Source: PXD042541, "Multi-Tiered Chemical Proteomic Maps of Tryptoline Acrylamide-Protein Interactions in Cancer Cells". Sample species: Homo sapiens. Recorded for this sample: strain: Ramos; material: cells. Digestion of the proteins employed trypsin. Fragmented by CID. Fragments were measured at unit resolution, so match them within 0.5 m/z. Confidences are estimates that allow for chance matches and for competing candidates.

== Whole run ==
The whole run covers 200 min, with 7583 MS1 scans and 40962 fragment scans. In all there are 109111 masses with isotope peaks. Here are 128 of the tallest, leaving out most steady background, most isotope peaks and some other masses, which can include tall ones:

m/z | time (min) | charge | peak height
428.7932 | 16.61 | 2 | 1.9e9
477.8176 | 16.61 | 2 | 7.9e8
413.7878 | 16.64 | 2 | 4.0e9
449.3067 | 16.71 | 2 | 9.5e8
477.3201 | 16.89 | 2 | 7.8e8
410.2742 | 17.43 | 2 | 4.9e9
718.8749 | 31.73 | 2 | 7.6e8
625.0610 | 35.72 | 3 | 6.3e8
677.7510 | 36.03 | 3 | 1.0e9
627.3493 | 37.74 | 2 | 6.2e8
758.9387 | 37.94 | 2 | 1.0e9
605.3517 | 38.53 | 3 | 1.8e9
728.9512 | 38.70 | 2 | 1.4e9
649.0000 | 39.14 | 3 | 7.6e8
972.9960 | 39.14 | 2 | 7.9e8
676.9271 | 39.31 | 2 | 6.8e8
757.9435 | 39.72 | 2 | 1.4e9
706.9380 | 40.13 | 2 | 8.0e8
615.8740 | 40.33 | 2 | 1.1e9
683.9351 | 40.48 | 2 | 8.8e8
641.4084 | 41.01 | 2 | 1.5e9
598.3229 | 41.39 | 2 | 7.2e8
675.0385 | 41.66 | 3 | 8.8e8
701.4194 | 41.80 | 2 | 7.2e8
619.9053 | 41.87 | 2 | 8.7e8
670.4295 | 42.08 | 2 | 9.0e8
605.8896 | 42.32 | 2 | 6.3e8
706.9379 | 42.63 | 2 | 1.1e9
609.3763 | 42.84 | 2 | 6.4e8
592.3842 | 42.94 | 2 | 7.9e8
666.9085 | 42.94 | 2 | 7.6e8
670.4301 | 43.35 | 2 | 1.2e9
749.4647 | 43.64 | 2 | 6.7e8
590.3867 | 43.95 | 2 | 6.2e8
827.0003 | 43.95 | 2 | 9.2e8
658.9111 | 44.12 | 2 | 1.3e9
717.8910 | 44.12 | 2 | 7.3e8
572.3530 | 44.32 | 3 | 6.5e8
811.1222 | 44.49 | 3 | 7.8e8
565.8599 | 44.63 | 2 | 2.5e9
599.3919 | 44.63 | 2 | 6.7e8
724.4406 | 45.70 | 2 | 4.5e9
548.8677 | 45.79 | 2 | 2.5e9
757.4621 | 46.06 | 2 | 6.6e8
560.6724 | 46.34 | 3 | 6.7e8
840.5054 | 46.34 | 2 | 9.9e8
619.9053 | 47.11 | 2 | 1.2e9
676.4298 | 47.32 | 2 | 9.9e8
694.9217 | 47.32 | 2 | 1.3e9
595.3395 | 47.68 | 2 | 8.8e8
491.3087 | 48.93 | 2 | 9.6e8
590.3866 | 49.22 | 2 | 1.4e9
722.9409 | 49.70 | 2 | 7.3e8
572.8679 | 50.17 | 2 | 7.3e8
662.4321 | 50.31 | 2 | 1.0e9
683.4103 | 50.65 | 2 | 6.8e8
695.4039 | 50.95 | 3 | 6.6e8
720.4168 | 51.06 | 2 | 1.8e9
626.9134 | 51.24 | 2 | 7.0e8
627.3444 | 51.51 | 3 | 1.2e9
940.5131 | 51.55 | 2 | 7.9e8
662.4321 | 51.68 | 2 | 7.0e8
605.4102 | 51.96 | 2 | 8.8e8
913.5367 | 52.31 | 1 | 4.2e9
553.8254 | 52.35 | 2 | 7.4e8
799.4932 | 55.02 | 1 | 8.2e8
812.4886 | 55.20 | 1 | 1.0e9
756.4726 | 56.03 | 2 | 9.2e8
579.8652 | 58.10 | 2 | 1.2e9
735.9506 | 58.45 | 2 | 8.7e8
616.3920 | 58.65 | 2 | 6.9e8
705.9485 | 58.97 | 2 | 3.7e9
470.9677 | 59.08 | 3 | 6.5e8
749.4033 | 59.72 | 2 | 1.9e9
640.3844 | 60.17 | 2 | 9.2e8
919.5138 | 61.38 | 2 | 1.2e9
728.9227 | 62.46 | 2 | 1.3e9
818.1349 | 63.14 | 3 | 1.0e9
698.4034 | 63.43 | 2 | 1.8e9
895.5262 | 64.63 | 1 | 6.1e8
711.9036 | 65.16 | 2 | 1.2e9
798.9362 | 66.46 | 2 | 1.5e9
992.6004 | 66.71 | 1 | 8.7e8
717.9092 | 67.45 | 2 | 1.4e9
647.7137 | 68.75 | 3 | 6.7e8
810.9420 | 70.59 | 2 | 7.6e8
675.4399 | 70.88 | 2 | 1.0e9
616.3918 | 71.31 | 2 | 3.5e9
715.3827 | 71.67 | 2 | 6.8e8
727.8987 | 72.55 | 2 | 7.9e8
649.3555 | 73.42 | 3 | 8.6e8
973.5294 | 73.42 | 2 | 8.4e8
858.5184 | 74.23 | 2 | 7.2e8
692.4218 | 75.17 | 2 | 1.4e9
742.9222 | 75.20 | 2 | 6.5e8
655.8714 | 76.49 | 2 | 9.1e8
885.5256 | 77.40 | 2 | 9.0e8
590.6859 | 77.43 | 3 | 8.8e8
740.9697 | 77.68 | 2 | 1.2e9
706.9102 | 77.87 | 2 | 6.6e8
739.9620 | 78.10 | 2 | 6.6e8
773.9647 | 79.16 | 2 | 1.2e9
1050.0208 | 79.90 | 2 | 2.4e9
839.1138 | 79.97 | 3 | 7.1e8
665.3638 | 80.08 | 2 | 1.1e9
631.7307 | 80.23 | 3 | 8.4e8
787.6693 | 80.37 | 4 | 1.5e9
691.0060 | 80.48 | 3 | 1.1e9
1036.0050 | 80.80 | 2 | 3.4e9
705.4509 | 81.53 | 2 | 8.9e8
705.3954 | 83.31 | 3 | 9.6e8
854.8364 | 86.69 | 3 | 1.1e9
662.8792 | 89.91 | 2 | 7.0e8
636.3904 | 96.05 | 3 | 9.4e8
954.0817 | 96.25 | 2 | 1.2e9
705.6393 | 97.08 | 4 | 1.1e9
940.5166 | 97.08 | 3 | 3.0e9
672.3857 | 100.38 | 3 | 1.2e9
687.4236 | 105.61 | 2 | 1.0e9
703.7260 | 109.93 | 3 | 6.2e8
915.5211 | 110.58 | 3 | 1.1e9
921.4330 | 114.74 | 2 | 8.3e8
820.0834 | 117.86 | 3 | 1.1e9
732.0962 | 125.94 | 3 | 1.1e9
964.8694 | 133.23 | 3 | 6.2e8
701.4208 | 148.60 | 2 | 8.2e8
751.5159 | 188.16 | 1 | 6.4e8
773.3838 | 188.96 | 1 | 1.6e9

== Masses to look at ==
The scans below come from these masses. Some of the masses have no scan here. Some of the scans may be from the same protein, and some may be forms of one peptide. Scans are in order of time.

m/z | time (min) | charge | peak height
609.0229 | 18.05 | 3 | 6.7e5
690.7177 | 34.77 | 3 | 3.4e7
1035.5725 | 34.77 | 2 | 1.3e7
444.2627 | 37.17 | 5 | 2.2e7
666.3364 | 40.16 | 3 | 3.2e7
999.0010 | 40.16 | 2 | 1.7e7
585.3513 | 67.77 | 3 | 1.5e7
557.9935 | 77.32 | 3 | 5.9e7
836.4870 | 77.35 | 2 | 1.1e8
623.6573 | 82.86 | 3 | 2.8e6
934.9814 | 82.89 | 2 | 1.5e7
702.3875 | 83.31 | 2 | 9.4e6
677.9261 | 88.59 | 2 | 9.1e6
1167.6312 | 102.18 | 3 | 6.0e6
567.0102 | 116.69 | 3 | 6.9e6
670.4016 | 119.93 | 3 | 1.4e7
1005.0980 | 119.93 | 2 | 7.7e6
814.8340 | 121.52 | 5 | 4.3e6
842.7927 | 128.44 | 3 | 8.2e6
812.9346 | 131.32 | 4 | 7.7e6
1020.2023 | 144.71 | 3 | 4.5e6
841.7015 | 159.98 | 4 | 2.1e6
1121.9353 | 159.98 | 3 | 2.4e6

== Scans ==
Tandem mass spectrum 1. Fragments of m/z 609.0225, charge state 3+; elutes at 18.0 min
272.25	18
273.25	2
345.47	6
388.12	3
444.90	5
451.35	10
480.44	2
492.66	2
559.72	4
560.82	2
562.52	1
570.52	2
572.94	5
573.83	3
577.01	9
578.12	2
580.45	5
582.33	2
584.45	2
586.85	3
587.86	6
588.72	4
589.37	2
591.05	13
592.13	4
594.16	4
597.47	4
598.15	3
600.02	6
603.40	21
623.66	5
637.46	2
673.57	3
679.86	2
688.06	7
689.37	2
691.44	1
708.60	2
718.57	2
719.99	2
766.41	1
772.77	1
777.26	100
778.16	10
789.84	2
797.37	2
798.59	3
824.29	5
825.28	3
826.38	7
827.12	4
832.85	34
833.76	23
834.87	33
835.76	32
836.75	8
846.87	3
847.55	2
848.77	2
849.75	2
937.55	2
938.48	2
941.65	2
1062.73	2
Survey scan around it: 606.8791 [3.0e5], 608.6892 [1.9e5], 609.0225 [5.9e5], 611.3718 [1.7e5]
Possible sequences:
#1 (tmtpro)-IRDVTNNQEK(tmtpro) (prob. 0.90)
Peak identities: 451.35 [y(1)] | 580.45 [y(2)] | 689.37 [b(3)] | 688.06 [b(9)++] | 603.40 [precursor-H2O+++]

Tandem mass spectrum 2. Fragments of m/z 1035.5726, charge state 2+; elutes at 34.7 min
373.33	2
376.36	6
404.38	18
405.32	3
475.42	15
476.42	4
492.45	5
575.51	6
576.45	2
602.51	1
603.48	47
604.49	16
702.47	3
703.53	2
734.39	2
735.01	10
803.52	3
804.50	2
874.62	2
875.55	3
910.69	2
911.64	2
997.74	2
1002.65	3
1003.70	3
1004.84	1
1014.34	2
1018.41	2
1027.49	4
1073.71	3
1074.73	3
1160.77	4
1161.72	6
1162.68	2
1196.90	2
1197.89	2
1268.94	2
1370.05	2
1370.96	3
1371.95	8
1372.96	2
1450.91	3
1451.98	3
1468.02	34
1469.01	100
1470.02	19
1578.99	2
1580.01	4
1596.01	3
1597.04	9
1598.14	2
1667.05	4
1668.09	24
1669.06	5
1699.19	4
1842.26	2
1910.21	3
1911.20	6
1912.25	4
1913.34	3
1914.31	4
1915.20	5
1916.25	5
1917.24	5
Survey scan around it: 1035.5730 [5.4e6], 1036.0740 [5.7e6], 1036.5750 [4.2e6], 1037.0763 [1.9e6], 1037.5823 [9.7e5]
Possible sequences:
#1 (tmtpro)-VAQPPLSAQATGSGQPTR (prob. 0.99)
Peak identities: 373.33 [y(3)] | 702.47 [y(7)] | 803.52 [y(8)] | 874.62 [y(9)] | 1002.65 [y(10)] | 1073.71 [y(11)] | 1160.77 [y(12)] | 1370.96 [y(14)] | 1468.02 [y(15)] | 1596.01 [y(16)] | 1667.05 [y(17)] | 404.38 [b(1)] | 475.42 [b(2)] | 603.48 [b(3)] | 910.69 [b(6)] | 997.74 [b(7)] | 1196.90 [b(9)] | 1450.91 [y(15)-NH3] | 376.36 [a(1)] | 575.51 [a(3)] | 405.32 [b(1) isotope] | 476.42 [b(2) isotope] | 604.49 [b(3) isotope] | 703.53 [y(7) isotope] | 1451.98 [y(15)-NH3 isotope]

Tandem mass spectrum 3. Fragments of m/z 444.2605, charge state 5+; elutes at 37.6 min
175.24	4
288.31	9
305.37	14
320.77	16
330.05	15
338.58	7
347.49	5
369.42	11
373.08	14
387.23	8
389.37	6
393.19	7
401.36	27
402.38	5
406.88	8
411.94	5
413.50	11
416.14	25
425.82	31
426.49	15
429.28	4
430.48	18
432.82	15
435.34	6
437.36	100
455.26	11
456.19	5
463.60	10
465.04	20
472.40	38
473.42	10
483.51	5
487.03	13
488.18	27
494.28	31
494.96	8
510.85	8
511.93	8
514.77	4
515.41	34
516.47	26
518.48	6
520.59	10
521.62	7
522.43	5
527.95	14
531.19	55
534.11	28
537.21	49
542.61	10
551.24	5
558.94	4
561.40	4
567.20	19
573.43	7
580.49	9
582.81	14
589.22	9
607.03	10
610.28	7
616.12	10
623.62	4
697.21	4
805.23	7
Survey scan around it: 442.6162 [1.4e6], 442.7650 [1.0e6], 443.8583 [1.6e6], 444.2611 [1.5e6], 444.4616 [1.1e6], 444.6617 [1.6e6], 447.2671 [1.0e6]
Possible sequences:
#1 (tmtpro)-K(tmtpro)IHEEFSEHALLR (prob. 0.99)
Peak identities: 175.24 [y(1)] | 288.31 [y(2)] | 401.36 [y(3)] | 472.40 [y(4)] | 305.37 [y(5)++] | 413.50 [y(7)++] | 487.03 [y(8)++] | 551.24 [y(9)++] | 616.12 [y(10)++] | 425.82 [b(2)++] | 558.94 [b(4)++] | 697.21 [b(6)++] | 805.23 [b(8)++] | 537.21 [b(8)+++] | 582.81 [b(9)+++] | 455.26 [y(4)-NH3] | 402.38 [y(3) isotope] | 473.42 [y(4) isotope]

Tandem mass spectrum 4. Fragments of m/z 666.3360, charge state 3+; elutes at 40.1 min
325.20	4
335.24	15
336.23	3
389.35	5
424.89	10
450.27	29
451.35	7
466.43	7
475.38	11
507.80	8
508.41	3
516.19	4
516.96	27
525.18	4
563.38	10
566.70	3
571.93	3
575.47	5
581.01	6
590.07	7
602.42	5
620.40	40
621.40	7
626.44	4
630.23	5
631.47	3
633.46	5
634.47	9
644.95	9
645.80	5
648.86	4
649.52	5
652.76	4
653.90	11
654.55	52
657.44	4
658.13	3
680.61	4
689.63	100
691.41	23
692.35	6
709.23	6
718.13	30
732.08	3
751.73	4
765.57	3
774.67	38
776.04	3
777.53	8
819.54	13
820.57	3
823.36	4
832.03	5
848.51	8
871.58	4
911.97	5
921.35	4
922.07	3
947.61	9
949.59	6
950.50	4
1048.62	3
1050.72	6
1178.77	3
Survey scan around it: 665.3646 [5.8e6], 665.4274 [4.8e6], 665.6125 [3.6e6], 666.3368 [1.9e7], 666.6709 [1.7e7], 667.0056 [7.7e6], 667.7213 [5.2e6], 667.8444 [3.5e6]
Possible sequences:
#1 (tmtpro)-SAWQATTQQAGLDC(cam)R (prob. 0.99)
Peak identities: 335.24 [y(2)] | 450.27 [y(3)] | 563.38 [y(4)] | 620.40 [y(5)] | 691.41 [y(6)] | 819.54 [y(7)] | 947.61 [y(8)] | 1048.62 [y(9)] | 575.47 [y(10)++] | 649.52 [b(3)] | 777.53 [b(4)] | 848.51 [b(5)] | 424.89 [b(5)++] | 949.59 [b(6)] | 475.38 [b(6)++] | 1050.72 [b(7)] | 1178.77 [b(8)] | 653.90 [b(9)++] | 689.63 [b(10)++] | 718.13 [b(11)++] | 774.67 [b(12)++] | 832.03 [b(13)++] | 516.96 [b(7)-H2O++] | 644.95 [b(9)-H2O++] | 451.35 [y(3) isotope] | 692.35 [y(6) isotope] | 950.50 [b(6) isotope]

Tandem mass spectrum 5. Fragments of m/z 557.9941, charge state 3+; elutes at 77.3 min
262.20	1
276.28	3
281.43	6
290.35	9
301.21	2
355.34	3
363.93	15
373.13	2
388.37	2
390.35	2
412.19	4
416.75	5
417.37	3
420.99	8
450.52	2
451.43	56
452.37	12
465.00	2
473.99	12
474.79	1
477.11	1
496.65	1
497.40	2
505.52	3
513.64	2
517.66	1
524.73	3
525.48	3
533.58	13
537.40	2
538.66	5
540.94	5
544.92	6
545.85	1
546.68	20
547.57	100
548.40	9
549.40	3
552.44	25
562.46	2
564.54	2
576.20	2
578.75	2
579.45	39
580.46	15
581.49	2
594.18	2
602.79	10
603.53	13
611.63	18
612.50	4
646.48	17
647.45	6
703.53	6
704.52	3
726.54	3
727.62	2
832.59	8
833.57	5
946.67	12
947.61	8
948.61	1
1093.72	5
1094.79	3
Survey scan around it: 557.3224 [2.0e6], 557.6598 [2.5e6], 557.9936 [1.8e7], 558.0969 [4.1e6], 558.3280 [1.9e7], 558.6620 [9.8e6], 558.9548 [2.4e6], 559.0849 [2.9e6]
Possible sequences:
#1 (tmtpro)-DLLGENFQK(tmtpro) (prob. 0.99)
Peak identities: 451.43 [y(1)] | 579.45 [y(2)] | 290.35 [y(2)++] | 726.54 [y(3)] | 363.93 [y(3)++] | 420.99 [y(4)++] | 646.48 [b(3)] | 703.53 [b(4)] | 832.59 [b(5)] | 416.75 [b(5)++] | 946.67 [b(6)] | 473.99 [b(6)++] | 1093.72 [b(7)] | 547.57 [b(7)++] | 611.63 [b(8)++] | 465.00 [b(6)-H2O++] | 552.44 [precursor-H2O+++] | 452.37 [y(1) isotope] | 580.46 [y(2) isotope] | 647.45 [b(3) isotope] | 704.52 [b(4) isotope] | 727.62 [y(3) isotope] | 833.57 [b(5) isotope] | 947.61 [b(6) isotope] | 1094.79 [b(7) isotope]

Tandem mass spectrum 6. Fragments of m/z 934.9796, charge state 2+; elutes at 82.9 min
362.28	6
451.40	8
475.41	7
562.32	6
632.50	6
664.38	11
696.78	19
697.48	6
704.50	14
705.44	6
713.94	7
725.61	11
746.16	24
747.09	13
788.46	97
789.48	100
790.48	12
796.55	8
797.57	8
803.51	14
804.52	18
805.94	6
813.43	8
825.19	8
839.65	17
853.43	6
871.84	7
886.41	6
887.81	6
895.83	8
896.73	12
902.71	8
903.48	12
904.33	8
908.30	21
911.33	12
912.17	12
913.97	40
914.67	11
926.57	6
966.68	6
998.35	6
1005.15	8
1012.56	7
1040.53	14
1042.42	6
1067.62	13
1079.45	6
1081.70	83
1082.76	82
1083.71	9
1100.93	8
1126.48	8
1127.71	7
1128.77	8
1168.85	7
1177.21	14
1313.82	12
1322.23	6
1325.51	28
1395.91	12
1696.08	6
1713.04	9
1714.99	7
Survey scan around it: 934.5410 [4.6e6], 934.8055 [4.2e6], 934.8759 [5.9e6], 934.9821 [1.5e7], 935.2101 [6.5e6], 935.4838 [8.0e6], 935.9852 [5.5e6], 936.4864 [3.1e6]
Possible sequences:
#1 (tmtpro)-GISAAVYDPQSWDR (prob. 0.98)
Peak identities: 788.46 [y(6)] | 903.48 [y(7)] | 362.28 [b(1)] | 475.41 [b(2)] | 562.32 [b(3)] | 704.50 [b(5)] | 803.51 [b(6)] | 966.68 [b(7)] | 1081.70 [b(8)] | 886.41 [y(7)-NH3] | 705.44 [b(5) isotope] | 904.33 [y(7) isotope]

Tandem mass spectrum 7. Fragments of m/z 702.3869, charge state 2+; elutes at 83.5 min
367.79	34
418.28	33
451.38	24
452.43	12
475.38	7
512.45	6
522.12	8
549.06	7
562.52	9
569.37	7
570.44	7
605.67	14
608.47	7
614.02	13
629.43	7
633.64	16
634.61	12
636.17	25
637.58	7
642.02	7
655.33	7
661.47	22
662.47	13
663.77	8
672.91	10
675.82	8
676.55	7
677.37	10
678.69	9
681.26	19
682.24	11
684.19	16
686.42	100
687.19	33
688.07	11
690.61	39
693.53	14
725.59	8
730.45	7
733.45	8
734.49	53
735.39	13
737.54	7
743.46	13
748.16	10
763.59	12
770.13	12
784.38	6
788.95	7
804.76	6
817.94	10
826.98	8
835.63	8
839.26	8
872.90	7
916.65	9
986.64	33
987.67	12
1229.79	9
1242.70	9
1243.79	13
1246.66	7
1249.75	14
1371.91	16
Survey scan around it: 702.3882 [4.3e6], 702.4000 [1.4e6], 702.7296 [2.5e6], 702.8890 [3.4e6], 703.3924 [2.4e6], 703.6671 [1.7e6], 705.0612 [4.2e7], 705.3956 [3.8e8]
Possible sequences:
#1 (tmtpro)-LGWPLDQDR (prob. 0.90)
Peak identities: 418.28 [y(3)] | 743.46 [y(6)] | 475.38 [b(2)] | 661.47 [b(3)] | 1229.79 [b(8)] | 629.43 [y(5)-NH3] | 730.45 [a(4)] | 986.64 [b(6) or y(8)] | 693.53 [precursor-H2O++]

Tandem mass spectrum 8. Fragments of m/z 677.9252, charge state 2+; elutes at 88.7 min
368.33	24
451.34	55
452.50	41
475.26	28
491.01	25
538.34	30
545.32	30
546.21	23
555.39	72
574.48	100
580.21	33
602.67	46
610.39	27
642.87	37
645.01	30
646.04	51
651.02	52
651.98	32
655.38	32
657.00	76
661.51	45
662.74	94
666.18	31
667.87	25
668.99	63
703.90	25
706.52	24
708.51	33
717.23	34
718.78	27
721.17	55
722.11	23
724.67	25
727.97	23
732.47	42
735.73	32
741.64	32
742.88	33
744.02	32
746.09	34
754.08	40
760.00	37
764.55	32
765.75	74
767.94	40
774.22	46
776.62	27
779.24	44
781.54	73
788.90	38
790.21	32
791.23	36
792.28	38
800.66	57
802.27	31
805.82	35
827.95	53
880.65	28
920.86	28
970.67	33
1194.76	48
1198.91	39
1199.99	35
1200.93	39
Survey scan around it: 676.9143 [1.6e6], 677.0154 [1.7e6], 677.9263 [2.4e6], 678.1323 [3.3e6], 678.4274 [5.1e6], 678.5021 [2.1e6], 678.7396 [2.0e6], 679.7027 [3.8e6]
Possible sequences:
#1 (tmtpro)-GLVPEGLPLR (prob. 0.90)
Peak identities: 555.39 [y(5)] | 781.54 [y(7)] | 880.65 [y(8)] | 475.26 [b(2)] | 574.48 [b(3)] | 800.66 [b(5)] | 970.67 [b(7)] | 368.33 [y(3)-NH3] | 668.99 [precursor-H2O++]

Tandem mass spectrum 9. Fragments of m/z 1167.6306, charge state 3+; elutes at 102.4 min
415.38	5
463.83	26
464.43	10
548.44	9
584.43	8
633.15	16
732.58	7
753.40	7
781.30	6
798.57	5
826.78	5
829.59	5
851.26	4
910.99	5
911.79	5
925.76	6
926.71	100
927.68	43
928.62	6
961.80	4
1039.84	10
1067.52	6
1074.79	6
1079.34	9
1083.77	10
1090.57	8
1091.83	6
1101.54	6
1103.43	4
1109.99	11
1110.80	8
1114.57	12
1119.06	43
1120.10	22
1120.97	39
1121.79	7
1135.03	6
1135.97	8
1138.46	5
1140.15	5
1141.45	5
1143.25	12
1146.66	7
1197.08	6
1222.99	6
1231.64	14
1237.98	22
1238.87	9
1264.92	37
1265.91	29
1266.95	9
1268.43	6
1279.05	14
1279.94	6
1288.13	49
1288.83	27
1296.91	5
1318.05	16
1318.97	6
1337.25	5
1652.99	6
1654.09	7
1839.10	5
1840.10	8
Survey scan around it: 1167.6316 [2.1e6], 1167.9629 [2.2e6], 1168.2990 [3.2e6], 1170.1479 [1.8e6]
Possible sequences:
#1 (tmtpro)-ETSTN(deam)GPVSQEAFSVTGPAAPGALPPPSPK(tmtpro) (prob. 0.65)
#2 (tmtpro)-ETSTNGPVSQEAFSVTGPAAPGALPPPSPK(tmtpro) at M+1 (prob. 0.15)
#3 (tmtpro)-ETSTNGPVSQ(deam)EAFSVTGPAAPGALPPPSPK(tmtpro) (prob. 0.05)
Peak identities (best match): 548.44 [y(2)] | 732.58 [y(4)] | 829.59 [y(5)] | 415.38 [y(5)++] | 926.71 [y(6)] | 463.83 [y(6)++] | 1039.84 [y(7)] | 584.43 [y(9)++] | 1264.92 [y(10)] | 633.15 [y(10)++] | 781.30 [y(14)++] | 1091.83 [b(8)] | 1654.09 [b(13)] | 1840.10 [b(15)] | 1083.77 [b(19)++] | 1119.06 [b(20)++] | 1231.64 [b(23)++] | 1288.13 [b(24)++] | 1318.05 [y(11)-H2O] | 927.68 [y(6) isotope] | 1265.91 [y(10) isotope]

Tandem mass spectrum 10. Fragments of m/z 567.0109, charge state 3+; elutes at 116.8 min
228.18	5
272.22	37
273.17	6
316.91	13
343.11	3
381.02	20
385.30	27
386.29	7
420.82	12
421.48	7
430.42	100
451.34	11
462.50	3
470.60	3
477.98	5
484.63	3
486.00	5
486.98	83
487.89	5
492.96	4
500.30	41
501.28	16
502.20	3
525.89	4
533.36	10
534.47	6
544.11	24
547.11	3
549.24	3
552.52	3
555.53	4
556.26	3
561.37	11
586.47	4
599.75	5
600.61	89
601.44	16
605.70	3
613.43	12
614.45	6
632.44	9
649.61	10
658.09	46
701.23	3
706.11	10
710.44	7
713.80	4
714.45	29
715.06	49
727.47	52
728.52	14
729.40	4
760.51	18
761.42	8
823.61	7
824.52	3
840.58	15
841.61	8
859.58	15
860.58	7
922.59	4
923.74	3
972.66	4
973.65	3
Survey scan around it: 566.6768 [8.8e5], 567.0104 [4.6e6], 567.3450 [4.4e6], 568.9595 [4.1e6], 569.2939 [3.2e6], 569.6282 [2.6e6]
Possible sequences:
#1 (tmtpro)-VEVQVLNIDIPR (prob. 0.99)
Peak identities: 272.22 [y(2)] | 385.30 [y(3)] | 500.30 [y(4)] | 613.43 [y(5)] | 727.47 [y(6)] | 840.58 [y(7)] | 420.82 [y(7)++] | 533.36 [b(2)] | 632.44 [b(3)] | 316.91 [b(3)++] | 760.51 [b(4)] | 381.02 [b(4)++] | 859.58 [b(5)] | 430.42 [b(5)++] | 972.66 [b(6)] | 486.98 [b(6)++] | 544.11 [b(7)++] | 600.61 [b(8)++] | 658.09 [b(9)++] | 714.45 [b(10)++] | 710.44 [y(6)-NH3] | 922.59 [y(8)-NH3] | 561.37 [precursor-H2O+++] | 386.29 [y(3) isotope] | 501.28 [y(4) isotope] | 728.52 [y(6) isotope] | 761.42 [b(4) isotope] | 860.58 [b(5) isotope] | 923.74 [y(8)-NH3 isotope]

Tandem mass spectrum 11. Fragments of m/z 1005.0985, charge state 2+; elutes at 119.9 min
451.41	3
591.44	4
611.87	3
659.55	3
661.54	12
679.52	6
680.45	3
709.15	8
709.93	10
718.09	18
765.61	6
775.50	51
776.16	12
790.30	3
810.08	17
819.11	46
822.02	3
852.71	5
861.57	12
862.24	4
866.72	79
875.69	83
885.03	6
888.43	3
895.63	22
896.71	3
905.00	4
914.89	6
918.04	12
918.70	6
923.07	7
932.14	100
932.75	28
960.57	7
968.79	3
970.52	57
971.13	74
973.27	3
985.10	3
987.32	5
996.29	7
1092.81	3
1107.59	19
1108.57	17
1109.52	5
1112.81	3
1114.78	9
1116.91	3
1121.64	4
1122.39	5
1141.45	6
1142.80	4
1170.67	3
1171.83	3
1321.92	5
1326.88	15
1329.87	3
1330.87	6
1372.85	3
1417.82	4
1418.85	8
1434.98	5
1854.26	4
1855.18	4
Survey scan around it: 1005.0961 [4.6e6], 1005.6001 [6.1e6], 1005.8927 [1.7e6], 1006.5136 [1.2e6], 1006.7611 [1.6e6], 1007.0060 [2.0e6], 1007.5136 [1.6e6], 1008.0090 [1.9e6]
Possible sequences:
#1 (tmtpro)-SAK(tmtpro)PETVIDSLLQ (prob. 0.99)
Peak identities: 888.43 [y(8)] | 1114.78 [y(10)] | 895.63 [b(3)] | 1121.64 [b(5)] | 1321.92 [b(7)] | 661.54 [b(7)++] | 1434.98 [b(8)] | 718.09 [b(8)++] | 775.50 [b(9)++] | 819.11 [b(10)++] | 875.69 [b(11)++] | 932.14 [b(12)++] | 1417.82 [b(8)-NH3] | 866.72 [b(11)-H2O++] | 996.29 [precursor-H2O++] | 896.71 [b(3) isotope]

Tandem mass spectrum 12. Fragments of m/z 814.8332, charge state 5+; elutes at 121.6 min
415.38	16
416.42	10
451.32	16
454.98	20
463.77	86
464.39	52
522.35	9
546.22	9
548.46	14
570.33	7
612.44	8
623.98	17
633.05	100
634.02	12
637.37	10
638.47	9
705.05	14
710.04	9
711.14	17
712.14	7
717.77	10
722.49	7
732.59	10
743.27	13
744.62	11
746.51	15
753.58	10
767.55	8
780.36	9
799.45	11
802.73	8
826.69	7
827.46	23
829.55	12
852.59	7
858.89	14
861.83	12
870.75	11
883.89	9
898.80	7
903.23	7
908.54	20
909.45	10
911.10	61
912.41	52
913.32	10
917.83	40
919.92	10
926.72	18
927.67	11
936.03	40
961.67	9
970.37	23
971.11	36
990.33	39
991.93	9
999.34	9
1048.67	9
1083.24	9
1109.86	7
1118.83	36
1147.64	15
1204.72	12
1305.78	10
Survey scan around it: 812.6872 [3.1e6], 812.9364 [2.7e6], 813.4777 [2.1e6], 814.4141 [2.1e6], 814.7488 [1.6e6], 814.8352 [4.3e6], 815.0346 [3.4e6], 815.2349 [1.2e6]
Possible sequences:
#1 (tmtpro)-ETSTN(deam)GPVSQEAFSVTGPAAPGC(cam)VGVPGALPPPSPK(tmtpro) (prob. 0.30)
#2 (tmtpro)-ETSTNGPVSQEAFSVTGPAAPGC(cam)VGVPGALPPPSPK(tmtpro) at M+1 (prob. 0.25)
Peak identities (best match): 451.32 [y(1)] | 548.46 [y(2)] | 732.59 [y(4)] | 829.55 [y(5)] | 415.38 [y(5)++] | 926.72 [y(6)] | 463.77 [y(6)++] | 633.05 [y(10)++] | 711.14 [y(12)++] | 917.83 [y(16)++] | 971.11 [b(16)++] | 1118.83 [b(20)++] | 927.67 [y(6) isotope]

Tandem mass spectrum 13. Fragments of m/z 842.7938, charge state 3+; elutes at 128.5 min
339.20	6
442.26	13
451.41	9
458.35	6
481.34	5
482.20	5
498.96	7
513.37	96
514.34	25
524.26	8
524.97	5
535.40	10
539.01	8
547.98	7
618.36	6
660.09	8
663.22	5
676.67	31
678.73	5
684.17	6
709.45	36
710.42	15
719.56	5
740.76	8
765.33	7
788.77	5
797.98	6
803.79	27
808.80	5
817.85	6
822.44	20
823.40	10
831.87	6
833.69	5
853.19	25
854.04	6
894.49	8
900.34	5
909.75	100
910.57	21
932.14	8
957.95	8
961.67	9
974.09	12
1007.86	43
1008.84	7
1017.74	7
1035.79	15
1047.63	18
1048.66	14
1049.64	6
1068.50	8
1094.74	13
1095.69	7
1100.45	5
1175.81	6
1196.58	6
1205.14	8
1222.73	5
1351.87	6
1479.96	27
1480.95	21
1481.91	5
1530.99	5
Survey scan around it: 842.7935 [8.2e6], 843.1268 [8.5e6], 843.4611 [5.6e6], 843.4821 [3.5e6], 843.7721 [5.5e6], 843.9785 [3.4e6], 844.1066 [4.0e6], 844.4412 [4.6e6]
Possible sequences:
#1 (tmtpro)-AELFESLQEQPGALPVPGPSR (prob. 0.99)
Peak identities: 513.37 [y(5)] | 709.45 [y(7)] | 822.44 [y(8)] | 1047.63 [y(11)] | 524.26 [y(11)++] | 1175.81 [y(12)] | 618.36 [b(3)] | 894.49 [b(5)] | 1094.74 [b(7)] | 1222.73 [b(8)] | 1351.87 [b(9)] | 676.67 [b(9)++] | 1479.96 [b(10)] | 740.76 [b(10)++] | 853.19 [b(13)++] | 909.75 [b(14)++] | 1007.86 [b(16)++] | 514.34 [y(5) isotope] | 710.42 [y(7) isotope] | 823.40 [y(8) isotope] | 1048.66 [y(11) isotope] | 1095.69 [b(7) isotope] | 1480.95 [b(10) isotope]

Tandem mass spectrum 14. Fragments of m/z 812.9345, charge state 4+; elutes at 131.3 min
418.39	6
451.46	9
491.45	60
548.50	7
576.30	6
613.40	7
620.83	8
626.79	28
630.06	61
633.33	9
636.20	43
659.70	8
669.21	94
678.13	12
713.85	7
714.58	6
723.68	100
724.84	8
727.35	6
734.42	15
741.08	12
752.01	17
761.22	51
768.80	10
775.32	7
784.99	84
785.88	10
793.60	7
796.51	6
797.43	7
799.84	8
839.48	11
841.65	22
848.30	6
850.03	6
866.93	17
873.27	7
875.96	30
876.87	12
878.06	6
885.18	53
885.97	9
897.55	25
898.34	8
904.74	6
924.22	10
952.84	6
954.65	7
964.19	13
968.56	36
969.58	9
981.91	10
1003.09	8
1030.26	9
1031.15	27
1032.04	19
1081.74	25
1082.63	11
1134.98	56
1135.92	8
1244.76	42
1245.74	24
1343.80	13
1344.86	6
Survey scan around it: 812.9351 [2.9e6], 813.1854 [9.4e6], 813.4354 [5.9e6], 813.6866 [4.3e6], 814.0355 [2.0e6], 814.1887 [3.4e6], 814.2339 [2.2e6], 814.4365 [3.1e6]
Possible sequences:
#1 (tmtpro)-EK(tmtpro)DPFEVDLSHVYLAYTEESLR (prob. 0.99)
Peak identities: 633.33 [y(5)] | 734.42 [y(6)] | 897.55 [y(7)] | 968.56 [y(8)] | 1081.74 [y(9)] | 1244.76 [y(10)] | 1343.80 [y(11)] | 741.08 [y(12)++] | 1134.98 [y(19)++] | 491.45 [b(3)++] | 613.40 [b(5)++] | 678.13 [b(6)++] | 885.18 [b(10)++] | 636.20 [b(11)+++] | 1003.09 [b(12)++] | 669.21 [b(12)+++] | 723.68 [b(13)+++] | 761.22 [b(14)+++] | 839.48 [b(16)+++] | 969.58 [y(8) isotope] | 1082.63 [y(9) isotope] | 1245.74 [y(10) isotope] | 1344.86 [y(11) isotope]

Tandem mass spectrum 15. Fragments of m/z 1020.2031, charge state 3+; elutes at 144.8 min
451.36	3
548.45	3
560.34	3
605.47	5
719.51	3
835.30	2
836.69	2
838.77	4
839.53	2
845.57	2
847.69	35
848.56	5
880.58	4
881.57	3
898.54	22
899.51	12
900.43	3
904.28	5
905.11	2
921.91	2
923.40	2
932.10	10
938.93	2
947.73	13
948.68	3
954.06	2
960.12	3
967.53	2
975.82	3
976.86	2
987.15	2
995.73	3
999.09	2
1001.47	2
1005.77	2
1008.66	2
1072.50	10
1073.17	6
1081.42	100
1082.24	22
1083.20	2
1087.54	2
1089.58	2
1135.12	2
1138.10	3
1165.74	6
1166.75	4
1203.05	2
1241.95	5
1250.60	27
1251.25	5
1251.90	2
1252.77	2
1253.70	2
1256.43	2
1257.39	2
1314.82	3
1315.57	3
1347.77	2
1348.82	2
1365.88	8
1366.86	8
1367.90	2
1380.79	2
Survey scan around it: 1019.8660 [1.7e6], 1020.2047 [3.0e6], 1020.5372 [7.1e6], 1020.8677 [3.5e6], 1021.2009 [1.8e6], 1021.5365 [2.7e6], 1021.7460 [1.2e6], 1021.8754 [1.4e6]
Possible sequences:
#1 MSLVEPQIPGISIPTDTSNMDLNGPK(tmtpro) (prob. 0.99)
Peak identities: 451.36 [y(1)] | 548.45 [y(2)] | 605.47 [y(3)] | 719.51 [y(4)] | 1380.79 [y(10)] | 847.69 [y(13)++] | 904.28 [y(14)++] | 1081.42 [y(18)++] | 1250.60 [y(21)++] | 1314.82 [y(22)++] | 560.34 [b(5)] | 898.54 [b(8)] | 1165.74 [b(11)] | 1365.88 [b(13)] | 880.58 [b(8)-H2O] | 947.73 [y(15)++ or y(6)] | 1072.50 [y(18)-H2O++ or y(18)-NH3++] | 899.51 [b(8) isotope] | 1166.75 [b(11) isotope] | 1366.86 [b(13) isotope]

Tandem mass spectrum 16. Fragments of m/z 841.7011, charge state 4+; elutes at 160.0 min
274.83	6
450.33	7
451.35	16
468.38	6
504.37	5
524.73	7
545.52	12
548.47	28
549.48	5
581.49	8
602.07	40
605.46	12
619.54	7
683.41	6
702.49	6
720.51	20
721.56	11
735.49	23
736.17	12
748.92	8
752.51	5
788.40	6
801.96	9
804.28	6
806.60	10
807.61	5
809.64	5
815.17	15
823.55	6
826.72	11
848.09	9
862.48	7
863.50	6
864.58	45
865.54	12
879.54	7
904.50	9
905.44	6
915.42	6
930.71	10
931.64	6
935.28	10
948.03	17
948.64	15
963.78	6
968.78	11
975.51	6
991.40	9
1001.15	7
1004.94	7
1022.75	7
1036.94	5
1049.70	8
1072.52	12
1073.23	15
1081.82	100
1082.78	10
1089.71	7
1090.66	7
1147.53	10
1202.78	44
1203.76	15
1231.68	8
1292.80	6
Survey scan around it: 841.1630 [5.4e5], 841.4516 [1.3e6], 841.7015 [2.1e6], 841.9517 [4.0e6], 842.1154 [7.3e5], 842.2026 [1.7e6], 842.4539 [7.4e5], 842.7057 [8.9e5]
Relative to scan 15, this peptide measures about 305.19 Da heavier. The peaks in common include scan 15's y(1), y(2), y(3), y(13)++, y(14)++ and y(18)++.
Possible sequences:
#1 (tmtpro)-MSLVEPQIPGISIPTDTSNMDLN(deam)GPK(tmtpro) (prob. 0.98)
Peak identities: 451.35 [y(1)] | 548.47 [y(2)] | 274.83 [y(2)++] | 605.46 [y(3)] | 720.51 [y(4)] | 948.64 [y(6)] | 748.92 [y(11)++] | 848.09 [y(13)++] | 904.50 [y(14)++] | 948.03 [y(15)++] | 1081.82 [y(18)++] | 735.49 [b(4)] | 864.58 [b(5)] | 1089.71 [b(7)] | 545.52 [b(7)++] | 1202.78 [b(8)] | 602.07 [b(8)++] | 702.49 [y(4)-H2O] | 826.72 [b(13)-H2O++] | 549.48 [y(2) isotope] | 721.56 [y(4) isotope] | 865.54 [b(5) isotope] | 1203.76 [b(8) isotope]

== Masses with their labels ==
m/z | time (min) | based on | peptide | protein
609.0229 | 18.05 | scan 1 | (tmtpro)-IRDVTNNQEK(tmtpro) | DIS3
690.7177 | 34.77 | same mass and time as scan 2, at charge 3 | (tmtpro)-VAQPPLSAQATGSGQPTR | ZNF598
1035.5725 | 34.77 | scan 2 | (tmtpro)-VAQPPLSAQATGSGQPTR | ZNF598
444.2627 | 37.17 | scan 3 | (tmtpro)-K(tmtpro)IHEEFSEHALLR | DIS3
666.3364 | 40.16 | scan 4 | (tmtpro)-SAWQATTQQAGLDC(cam)R | ZNF598
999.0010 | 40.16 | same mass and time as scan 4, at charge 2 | (tmtpro)-SAWQATTQQAGLDC(cam)R | ZNF598
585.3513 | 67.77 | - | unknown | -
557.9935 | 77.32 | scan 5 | (tmtpro)-DLLGENFQK(tmtpro) | ZNF598
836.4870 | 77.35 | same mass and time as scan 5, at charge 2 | (tmtpro)-DLLGENFQK(tmtpro) | ZNF598
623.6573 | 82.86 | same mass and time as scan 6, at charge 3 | (tmtpro)-GISAAVYDPQSWDR | TRAK1
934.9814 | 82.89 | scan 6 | (tmtpro)-GISAAVYDPQSWDR | TRAK1
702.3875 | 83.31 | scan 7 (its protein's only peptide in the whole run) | (tmtpro)-LGWPLDQDR | PHF20 (rests on one peptide)
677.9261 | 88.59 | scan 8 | (tmtpro)-GLVPEGLPLR | TRAK1
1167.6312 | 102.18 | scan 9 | (tmtpro)-ETSTN(deam)GPVSQEAFSVTGPAAPGALPPPSPK(tmtpro) (uncertain) | a variant or close relative of ZNF598
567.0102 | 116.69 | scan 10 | (tmtpro)-VEVQVLNIDIPR | SRBD1
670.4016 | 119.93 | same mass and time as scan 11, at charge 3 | (tmtpro)-SAK(tmtpro)PETVIDSLLQ | KIF3A
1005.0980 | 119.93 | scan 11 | (tmtpro)-SAK(tmtpro)PETVIDSLLQ | KIF3A
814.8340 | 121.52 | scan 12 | (tmtpro)-ETSTN(deam)GPVSQEAFSVTGPAAPGC(cam)VGVPGALPPPSPK(tmtpro) (only a guess) | ZNF598, if the peptide is right
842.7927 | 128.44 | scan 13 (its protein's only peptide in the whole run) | (tmtpro)-AELFESLQEQPGALPVPGPSR | DENND4B (rests on one peptide)
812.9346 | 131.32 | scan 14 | (tmtpro)-EK(tmtpro)DPFEVDLSHVYLAYTEESLR | KIF3A
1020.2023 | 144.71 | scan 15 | MSLVEPQIPGISIPTDTSNMDLNGPK(tmtpro) | DIS3
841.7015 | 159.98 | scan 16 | (tmtpro)-MSLVEPQIPGISIPTDTSNMDLN(deam)GPK(tmtpro) | DIS3
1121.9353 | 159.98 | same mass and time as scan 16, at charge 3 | (tmtpro)-MSLVEPQIPGISIPTDTSNMDLN(deam)GPK(tmtpro) | DIS3

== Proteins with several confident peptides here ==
- Scans 1, 3, 15 and 16: 3 peptides of Exosome complex exonuclease RRP44 (DIS3, Q9Y2L1). These scans cover residues 109-118, 677-689 and 925-950 of its 958 residues.
- Scans 2, 4, 5 and 9: 4 peptides of E3 ubiquitin-protein ligase ZNF598 (ZNF598, Q86UK7) or of its close relatives. Scan 12 may belong here too.
- Scans 6 and 8: 2 peptides of Trafficking kinesin-binding protein 1 (TRAK1, Q9UPV9). These scans cover residues 748-761 and 888-897 of its 953 residues.
- Scans 11 and 14: 2 peptides of Kinesin-like protein KIF3A (KIF3A, Q9Y496). These scans cover residues 640-661 and 687-699 of its 699 residues.